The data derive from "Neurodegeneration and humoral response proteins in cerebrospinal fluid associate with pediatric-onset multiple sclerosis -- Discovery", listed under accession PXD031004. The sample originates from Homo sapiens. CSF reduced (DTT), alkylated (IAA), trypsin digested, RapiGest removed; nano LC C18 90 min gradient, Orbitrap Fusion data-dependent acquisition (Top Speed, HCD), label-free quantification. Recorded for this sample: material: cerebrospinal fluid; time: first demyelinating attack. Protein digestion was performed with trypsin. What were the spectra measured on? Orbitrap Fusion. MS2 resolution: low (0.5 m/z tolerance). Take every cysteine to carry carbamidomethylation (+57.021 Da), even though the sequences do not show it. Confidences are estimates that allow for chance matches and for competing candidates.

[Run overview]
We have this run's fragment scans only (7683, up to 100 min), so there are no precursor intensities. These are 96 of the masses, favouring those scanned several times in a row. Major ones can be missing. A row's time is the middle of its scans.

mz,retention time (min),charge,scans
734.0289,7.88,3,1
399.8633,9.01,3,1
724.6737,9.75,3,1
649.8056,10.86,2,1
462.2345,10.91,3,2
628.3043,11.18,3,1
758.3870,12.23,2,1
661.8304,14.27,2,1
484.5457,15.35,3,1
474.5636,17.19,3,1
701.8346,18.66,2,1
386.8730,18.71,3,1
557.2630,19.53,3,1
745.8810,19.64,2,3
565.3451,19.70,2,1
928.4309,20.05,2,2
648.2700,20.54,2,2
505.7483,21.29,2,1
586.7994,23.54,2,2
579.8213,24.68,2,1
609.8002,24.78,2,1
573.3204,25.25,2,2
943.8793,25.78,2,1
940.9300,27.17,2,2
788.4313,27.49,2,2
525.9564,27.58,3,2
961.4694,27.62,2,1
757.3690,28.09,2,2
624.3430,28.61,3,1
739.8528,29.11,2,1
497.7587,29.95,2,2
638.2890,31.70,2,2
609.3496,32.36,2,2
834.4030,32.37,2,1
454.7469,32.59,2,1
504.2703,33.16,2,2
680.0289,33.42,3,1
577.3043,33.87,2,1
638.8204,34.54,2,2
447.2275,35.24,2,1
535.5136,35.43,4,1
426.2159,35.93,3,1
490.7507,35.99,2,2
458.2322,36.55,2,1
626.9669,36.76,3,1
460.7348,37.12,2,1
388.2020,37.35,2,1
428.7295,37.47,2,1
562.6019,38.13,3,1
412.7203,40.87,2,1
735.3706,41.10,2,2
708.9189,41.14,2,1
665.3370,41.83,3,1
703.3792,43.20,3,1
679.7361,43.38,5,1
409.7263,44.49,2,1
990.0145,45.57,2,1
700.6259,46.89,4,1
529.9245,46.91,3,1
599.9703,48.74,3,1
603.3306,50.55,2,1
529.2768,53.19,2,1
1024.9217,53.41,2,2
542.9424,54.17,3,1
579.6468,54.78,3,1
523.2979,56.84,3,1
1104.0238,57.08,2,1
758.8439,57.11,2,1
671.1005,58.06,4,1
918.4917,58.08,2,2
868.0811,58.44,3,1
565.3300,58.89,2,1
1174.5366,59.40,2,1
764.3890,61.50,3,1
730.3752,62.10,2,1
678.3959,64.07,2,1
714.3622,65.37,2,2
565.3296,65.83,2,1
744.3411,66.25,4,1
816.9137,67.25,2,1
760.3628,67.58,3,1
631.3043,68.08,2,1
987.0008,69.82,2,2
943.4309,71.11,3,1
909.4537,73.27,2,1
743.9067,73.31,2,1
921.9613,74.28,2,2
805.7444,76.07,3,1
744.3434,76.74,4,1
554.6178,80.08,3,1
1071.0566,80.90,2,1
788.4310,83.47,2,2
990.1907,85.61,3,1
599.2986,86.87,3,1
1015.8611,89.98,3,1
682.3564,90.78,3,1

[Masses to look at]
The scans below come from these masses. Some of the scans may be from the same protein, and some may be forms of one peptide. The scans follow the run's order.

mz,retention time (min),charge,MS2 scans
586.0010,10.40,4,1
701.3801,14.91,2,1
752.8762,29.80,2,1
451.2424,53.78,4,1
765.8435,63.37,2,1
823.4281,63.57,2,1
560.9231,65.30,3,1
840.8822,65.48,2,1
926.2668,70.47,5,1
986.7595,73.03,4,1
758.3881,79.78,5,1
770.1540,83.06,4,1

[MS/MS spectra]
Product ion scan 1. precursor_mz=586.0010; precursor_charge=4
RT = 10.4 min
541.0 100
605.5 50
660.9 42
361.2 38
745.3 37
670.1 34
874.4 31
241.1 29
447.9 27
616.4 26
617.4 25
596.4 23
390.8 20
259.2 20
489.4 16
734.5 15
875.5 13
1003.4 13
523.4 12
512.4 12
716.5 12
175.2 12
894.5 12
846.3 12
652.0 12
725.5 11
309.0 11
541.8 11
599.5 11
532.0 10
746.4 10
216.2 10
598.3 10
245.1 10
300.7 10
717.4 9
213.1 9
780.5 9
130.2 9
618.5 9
Top hit: SQREDEEEEEGENYQKGER - 99%
Protein: Secretogranin-1 (CHGB, P05060)
Fragment assignments: [(175.2, "y1+"), (361.2, "y3+"), (489.4, "y4+"), (617.4, "y5+"), (780.5, "y6+"), (390.8, "y6++"), (894.5, "y7+"), (447.9, "y7++"), (512.4, "y8++"), (541.0, "y9++"), (605.5, "y10++"), (670.1, "y11++"), (734.5, "y12++"), (216.2, "b2+"), (616.4, "b5+"), (309.0, "b5++"), (745.3, "b6+"), (874.4, "b7+"), (1003.4, "b8+"), (596.4, "y10-H2O++"), (725.5, "y12-H2O++"), (598.3, "b5-H2O+"), (660.9, "y11-H2O++ or b16+++"), (618.5, "y5+ 13C"), (746.4, "b6+ 13C"), (875.5, "b7+ 13C")]

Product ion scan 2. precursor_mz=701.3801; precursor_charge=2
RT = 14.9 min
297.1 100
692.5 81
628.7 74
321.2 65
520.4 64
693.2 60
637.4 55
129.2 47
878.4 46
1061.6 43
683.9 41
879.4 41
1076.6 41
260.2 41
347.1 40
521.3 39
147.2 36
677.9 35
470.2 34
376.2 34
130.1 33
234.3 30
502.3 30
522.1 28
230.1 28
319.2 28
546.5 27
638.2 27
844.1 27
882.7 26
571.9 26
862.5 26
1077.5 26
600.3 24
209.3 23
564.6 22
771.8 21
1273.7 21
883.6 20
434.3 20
Top hit: KPDQ[+0.9840]HFKPYLK - 98%
Protein: Autotaxin (ENPP2, Q13822)
Fragment assignments: [(147.2, "y1+"), (260.2, "y2+"), (520.4, "y4+"), (1061.6, "y8+"), (1273.7, "y10+"), (637.4, "y10++"), (470.2, "b4+"), (571.9, "b9++"), (129.2, "y1-H2O+"), (502.3, "y4-H2O+"), (209.3, "b2-NH3+"), (692.5, "p-H2O++")]

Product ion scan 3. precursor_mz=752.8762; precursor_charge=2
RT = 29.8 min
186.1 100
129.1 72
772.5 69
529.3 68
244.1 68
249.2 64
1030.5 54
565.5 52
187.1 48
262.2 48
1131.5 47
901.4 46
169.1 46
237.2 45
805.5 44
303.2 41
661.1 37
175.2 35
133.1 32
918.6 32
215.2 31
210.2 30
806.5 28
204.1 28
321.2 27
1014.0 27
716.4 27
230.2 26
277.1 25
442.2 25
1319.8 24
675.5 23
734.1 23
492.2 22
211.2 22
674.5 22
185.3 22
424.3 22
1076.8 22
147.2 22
Top hit: GQAGDASLMELEKR - 99%
Protein: Disintegrin and metalloproteinase domain-containing protein 22 (ADAM22, Q9P0K1)
Fragment assignments: [(175.2, "y1+"), (303.2, "y2+"), (674.5, "y5+"), (805.5, "y6+"), (918.6, "y7+"), (1076.8, "y9+"), (1319.8, "y12+"), (186.1, "b2+"), (169.1, "b2-NH3+"), (806.5, "y6+ 13C")]

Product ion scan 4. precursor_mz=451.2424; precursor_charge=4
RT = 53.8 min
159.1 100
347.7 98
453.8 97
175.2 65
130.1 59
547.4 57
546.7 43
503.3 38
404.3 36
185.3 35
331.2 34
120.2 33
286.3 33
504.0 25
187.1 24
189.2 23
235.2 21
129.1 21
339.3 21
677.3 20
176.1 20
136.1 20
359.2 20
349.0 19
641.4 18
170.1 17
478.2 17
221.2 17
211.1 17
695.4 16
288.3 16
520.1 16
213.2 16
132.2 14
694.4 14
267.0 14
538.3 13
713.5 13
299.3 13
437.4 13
Top hit: AGTFFWSVVIPHERR - 99%
Protein: Autotaxin (ENPP2, Q13822)
Fragment assignments: [(175.2, "y1+"), (331.2, "y2+"), (299.3, "y4++"), (694.4, "y5+"), (347.7, "y5++"), (404.3, "y6++"), (453.8, "y7++"), (503.3, "y8++"), (546.7, "y9++"), (713.5, "y11++"), (129.1, "b2+"), (359.2, "b4-H2O+ or y9-H2O+++"), (120.2, "immonium F"), (159.1, "immonium W")]

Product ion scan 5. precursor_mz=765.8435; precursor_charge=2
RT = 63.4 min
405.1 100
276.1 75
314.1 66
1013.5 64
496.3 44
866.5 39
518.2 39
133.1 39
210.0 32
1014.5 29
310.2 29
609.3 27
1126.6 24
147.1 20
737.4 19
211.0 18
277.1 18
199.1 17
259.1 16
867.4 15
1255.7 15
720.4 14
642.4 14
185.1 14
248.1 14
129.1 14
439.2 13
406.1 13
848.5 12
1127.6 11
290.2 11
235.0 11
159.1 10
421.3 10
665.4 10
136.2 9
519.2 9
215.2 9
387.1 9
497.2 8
Top hit: HENDNAFLANEEK - 90%
Protein: Sacsin (SACS, Q9NZJ4)
Fragment assignments: [(147.1, "y1+"), (276.1, "y2+"), (405.1, "y3+"), (518.2, "y9++"), (496.3, "b4+"), (1126.6, "b10+"), (1255.7, "b11+"), (129.1, "y1-H2O+"), (259.1, "y2-NH3+"), (387.1, "y3-H2O+"), (406.1, "y3+ 13C"), (497.2, "b4+ 13C"), (1127.6, "b10+ 13C")]

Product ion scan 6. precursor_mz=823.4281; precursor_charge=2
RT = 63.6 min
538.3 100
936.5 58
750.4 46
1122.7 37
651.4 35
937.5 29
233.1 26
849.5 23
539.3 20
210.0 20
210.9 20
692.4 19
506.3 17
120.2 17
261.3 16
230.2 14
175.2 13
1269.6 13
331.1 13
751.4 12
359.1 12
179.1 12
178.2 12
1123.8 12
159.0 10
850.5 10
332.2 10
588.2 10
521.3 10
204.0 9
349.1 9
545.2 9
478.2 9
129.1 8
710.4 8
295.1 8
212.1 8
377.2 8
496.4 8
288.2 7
Relative to scan 4, the neutral mass is about 156.10 Da lighter. The peaks in common include scan 4's b2+ and y1+. Moved by the same mass: that scan's y5+ to 538.3 (y4+ here).
Top hit: AGTFFWSVVIPHER - 99%
Protein: Autotaxin (ENPP2, Q13822)
Fragment assignments: [(175.2, "y1+"), (538.3, "y4+"), (651.4, "y5+"), (750.4, "y6+"), (849.5, "y7+"), (936.5, "y8+"), (1122.7, "y9+"), (1269.6, "y10+"), (129.1, "b2+"), (230.2, "b3+"), (377.2, "b4+"), (710.4, "b6+"), (521.3, "y4-NH3+"), (359.1, "b4-H2O+"), (506.3, "b5-H2O+"), (692.4, "b6-H2O+"), (349.1, "a4+"), (496.4, "a5+"), (120.2, "immonium F"), (159.0, "immonium W"), (539.3, "y4+ 13C"), (751.4, "y6+ 13C"), (850.5, "y7+ 13C"), (937.5, "y8+ 13C"), (1123.8, "y9+ 13C")]

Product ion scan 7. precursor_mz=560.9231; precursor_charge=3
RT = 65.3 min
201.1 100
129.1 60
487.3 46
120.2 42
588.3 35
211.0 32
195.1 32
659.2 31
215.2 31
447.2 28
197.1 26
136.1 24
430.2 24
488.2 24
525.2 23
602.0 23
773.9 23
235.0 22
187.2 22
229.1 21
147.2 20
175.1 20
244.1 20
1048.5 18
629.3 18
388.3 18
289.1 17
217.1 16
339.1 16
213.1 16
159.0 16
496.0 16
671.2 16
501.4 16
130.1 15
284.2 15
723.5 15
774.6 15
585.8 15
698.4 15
Top hit: EGDMLTLFDGDGPSAR - 90%
Protein: Seizure 6-like protein 2 (SEZ6L2, Q6UXD5)
Fragment assignments: [(175.1, "y1+"), (430.2, "y4+"), (487.3, "y5+"), (244.1, "y5++"), (659.2, "y7+"), (187.2, "b2+"), (229.1, "y2-NH3+"), (629.3, "b6-H2O+"), (159.0, "a2+"), (120.2, "immonium F")]

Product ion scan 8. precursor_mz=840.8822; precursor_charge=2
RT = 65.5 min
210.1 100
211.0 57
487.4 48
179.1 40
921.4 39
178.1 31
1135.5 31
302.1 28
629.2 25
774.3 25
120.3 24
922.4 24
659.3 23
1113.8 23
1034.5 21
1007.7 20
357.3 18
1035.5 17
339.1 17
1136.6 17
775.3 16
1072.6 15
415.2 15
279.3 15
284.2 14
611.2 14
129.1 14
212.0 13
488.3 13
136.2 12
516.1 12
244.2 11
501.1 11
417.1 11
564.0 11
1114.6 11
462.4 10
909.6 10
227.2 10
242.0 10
Top hit: EGDMLTLFDGDGPSAR - 90%
Protein: Seizure 6-like protein 2 (SEZ6L2, Q6UXD5)
Fragment assignments: [(487.4, "y5+"), (659.3, "y7+"), (774.3, "y8+"), (921.4, "y9+"), (1034.5, "y10+"), (1135.5, "y11+"), (302.1, "b3+"), (284.2, "b3-H2O+"), (415.2, "b4-H2O+"), (629.2, "b6-H2O+"), (488.3, "y5+ 13C"), (775.3, "y8+ 13C"), (922.4, "y9+ 13C"), (1035.5, "y10+ 13C"), (1136.6, "y11+ 13C")]

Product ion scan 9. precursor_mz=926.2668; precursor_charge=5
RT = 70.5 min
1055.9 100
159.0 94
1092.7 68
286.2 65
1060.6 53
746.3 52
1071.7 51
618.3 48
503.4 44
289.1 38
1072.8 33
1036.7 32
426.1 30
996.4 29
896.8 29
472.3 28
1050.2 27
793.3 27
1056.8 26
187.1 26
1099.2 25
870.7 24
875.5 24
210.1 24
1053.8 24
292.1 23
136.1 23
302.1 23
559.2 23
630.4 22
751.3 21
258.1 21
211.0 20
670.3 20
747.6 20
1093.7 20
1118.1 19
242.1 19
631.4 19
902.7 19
Top hit: DGLWSAYQDGELQGSGENLAAWHPIKPHGILILGQEQDTLGGR - 90%
Fragment assignments: [(289.1, "y3+"), (503.4, "y5+"), (618.3, "y6+"), (746.3, "y7+"), (875.5, "y8+"), (1060.6, "y10+"), (902.7, "y17++"), (1071.7, "y20++"), (1055.9, "y30+++"), (286.2, "b3+"), (472.3, "b4+"), (559.2, "b5+"), (630.4, "b6+"), (793.3, "b7+"), (258.1, "a3+"), (1036.7, "b9+ or y29+++"), (136.1, "immonium Y"), (159.0, "immonium W")]

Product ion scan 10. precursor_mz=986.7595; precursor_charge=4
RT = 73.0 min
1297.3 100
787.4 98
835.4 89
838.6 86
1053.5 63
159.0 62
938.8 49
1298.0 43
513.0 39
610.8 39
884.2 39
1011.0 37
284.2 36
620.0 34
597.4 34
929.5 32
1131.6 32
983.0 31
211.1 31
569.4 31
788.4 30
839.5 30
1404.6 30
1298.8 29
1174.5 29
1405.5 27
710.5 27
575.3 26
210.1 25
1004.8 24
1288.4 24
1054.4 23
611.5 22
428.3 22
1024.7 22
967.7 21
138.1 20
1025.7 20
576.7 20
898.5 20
Top hit: RILTILQWLTLPDHERPSVYAFYSEQPDFSGHK - 99%
Protein: Autotaxin (ENPP2, Q13822)
Fragment assignments: [(284.2, "y2+"), (428.3, "y4+"), (575.3, "y5+"), (787.4, "y7+"), (1131.6, "y10+"), (1297.3, "y22++"), (1404.6, "y24++"), (597.4, "b5+"), (710.5, "b6+"), (838.6, "b7+"), (1024.7, "b8+"), (513.0, "b8++"), (620.0, "b10++"), (835.4, "b21+++"), (884.2, "b22+++"), (938.8, "b23+++"), (967.7, "b24+++"), (1053.5, "b26+++"), (898.5, "y8-NH3+"), (569.4, "b9++ or a5+"), (1288.4, "y22-H2O++ or y22-NH3++"), (159.0, "immonium W"), (788.4, "y7+ 13C"), (839.5, "b7+ 13C")]

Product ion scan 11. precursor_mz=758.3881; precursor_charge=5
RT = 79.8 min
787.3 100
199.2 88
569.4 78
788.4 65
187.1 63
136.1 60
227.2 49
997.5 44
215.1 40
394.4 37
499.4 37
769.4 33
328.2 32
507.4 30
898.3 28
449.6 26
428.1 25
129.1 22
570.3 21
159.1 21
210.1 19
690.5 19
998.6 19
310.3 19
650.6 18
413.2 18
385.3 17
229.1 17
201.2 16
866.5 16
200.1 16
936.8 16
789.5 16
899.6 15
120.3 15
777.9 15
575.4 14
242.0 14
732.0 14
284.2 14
Against scan 10, the neutral mass is about 156.10 Da lighter. Shared peaks include that scan's y2+, y4+, y5+ and y7+.
Top hit: ILTILQWLTLPDHERPSVYAFYSEQPDFSGHK - 90%
Protein: Autotaxin (ENPP2, Q13822)
Fragment assignments: [(284.2, "y2+"), (428.1, "y4+"), (575.4, "y5+"), (690.5, "y6+"), (787.3, "y7+"), (394.4, "y7++"), (936.8, "y24+++"), (227.2, "b2+"), (328.2, "b3+"), (129.1, "y1-H2O+"), (898.3, "y8-NH3+"), (310.3, "b3-H2O+"), (199.2, "a2+"), (413.2, "a4+"), (120.3, "immonium F"), (136.1, "immonium Y"), (159.1, "immonium W"), (788.4, "y7+ 13C")]

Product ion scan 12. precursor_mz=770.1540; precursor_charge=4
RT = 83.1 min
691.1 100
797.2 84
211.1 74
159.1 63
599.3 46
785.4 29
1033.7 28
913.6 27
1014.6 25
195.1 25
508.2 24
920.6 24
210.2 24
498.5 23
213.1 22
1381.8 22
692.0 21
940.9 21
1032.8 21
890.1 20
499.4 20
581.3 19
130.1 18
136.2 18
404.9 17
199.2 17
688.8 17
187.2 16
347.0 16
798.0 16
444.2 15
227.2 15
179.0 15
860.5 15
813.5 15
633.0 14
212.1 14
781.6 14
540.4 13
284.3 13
Top hit: RLEVTWQTPSTWPDPESFPLKFFLR - 90%
Protein: Ciliary neurotrophic factor receptor subunit alpha (CNTFR, P26992)
Fragment assignments: [(920.6, "y7+"), (691.1, "y11++"), (797.2, "y13++"), (890.1, "y14++"), (940.9, "y15++"), (1032.8, "y17++"), (688.8, "y17+++"), (498.5, "b4+"), (599.3, "b5+"), (785.4, "b6+"), (913.6, "b7+"), (1014.6, "b8+"), (508.2, "b8++"), (581.3, "b5-H2O+"), (159.1, "immonium W")]

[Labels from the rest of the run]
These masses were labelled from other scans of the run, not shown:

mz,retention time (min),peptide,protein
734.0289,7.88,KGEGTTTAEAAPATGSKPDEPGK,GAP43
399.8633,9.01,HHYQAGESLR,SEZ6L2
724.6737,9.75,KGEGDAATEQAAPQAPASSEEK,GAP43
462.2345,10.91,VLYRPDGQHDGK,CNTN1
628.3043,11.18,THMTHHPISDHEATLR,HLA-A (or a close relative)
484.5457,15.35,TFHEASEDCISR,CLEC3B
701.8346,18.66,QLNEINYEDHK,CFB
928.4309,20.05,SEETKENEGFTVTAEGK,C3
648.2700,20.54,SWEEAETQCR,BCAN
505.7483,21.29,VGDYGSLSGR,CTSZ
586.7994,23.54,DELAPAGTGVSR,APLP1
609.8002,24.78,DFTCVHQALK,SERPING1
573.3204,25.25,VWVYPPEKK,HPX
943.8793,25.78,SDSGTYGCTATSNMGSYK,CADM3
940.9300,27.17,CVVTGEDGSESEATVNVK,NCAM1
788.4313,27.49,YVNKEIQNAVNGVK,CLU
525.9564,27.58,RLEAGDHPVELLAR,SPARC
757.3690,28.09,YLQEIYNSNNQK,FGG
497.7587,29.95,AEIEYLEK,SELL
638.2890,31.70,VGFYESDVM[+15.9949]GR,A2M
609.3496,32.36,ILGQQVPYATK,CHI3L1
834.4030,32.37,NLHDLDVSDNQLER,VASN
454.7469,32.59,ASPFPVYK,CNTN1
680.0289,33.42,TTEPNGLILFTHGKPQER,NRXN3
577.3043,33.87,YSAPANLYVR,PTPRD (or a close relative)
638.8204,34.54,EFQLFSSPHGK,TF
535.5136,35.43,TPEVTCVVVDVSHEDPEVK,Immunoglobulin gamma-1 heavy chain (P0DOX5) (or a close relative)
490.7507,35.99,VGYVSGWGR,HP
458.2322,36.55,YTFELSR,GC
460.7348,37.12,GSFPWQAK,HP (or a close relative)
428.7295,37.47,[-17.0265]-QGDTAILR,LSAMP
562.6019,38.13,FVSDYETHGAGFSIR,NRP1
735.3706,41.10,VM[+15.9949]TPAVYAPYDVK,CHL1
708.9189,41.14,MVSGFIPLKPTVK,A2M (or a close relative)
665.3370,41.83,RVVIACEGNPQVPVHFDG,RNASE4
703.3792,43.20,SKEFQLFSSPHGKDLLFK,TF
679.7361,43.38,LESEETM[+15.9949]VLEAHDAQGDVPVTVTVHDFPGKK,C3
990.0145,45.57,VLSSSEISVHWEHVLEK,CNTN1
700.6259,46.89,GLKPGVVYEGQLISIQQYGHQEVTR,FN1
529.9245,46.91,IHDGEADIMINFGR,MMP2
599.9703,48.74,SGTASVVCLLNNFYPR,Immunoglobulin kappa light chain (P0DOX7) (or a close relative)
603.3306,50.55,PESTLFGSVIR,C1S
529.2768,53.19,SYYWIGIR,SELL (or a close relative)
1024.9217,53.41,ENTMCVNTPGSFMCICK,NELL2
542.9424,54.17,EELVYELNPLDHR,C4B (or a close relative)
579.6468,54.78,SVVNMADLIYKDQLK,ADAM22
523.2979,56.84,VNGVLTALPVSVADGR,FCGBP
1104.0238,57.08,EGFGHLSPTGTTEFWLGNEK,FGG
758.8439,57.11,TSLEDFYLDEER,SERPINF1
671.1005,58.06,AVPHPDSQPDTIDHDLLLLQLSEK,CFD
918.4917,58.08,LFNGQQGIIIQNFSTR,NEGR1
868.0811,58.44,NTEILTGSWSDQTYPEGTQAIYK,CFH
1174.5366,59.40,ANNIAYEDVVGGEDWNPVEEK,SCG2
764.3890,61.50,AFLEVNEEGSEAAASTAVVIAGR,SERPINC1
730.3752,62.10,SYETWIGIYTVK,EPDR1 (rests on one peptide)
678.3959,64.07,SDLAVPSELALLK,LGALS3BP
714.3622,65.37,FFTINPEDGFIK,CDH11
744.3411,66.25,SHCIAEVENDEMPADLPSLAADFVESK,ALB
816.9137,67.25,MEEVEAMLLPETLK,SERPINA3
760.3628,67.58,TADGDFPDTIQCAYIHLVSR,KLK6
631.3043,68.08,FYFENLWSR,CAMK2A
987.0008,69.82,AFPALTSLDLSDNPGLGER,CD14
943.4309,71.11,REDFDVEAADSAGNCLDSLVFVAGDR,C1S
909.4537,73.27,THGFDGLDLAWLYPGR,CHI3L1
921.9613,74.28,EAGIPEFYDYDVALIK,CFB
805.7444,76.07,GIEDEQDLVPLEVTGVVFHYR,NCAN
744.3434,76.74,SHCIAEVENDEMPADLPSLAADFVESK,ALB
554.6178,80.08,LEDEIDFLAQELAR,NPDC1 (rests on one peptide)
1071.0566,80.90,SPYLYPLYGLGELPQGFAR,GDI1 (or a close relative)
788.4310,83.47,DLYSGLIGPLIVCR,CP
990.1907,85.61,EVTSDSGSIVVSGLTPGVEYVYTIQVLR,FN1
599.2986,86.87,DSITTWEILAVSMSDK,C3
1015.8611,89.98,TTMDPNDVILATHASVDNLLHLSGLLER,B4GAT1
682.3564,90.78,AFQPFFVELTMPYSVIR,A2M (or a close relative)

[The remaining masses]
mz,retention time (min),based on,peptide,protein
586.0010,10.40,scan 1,SQREDEEEEEGENYQKGER,CHGB
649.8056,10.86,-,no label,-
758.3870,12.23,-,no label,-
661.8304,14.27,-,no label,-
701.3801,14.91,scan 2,KPDQ[+0.9840]HFKPYLK,ENPP2
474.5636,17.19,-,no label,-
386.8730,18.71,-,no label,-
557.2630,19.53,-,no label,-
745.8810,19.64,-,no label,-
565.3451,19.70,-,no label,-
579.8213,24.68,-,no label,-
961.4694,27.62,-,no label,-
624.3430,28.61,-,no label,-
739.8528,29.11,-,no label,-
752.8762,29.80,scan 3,GQAGDASLMELEKR,ADAM22
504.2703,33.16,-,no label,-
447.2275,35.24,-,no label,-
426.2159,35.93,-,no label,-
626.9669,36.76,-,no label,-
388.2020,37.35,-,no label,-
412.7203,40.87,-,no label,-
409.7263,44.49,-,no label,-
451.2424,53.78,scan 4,AGTFFWSVVIPHERR,ENPP2
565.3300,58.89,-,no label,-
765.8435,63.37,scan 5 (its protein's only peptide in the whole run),HENDNAFLANEEK,SACS (rests on one peptide)
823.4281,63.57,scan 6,AGTFFWSVVIPHER,ENPP2
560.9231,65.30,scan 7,EGDMLTLFDGDGPSAR,SEZ6L2
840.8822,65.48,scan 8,EGDMLTLFDGDGPSAR,SEZ6L2
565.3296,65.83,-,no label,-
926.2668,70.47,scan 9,DGLWSAYQDGELQGSGENLAAWHPIKPHGILILGQEQDTLGGR,-
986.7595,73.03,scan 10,RILTILQWLTLPDHERPSVYAFYSEQPDFSGHK,ENPP2
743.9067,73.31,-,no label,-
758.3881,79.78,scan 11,ILTILQWLTLPDHERPSVYAFYSEQPDFSGHK,ENPP2
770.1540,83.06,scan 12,RLEVTWQTPSTWPDPESFPLKFFLR,CNTFR

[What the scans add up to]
- Scans 2, 4, 6, 10 and 11: 5 peptides of Autotaxin (ENPP2, Q13822). These scans cover residues 271-317 and 416-426 of its 863 residues.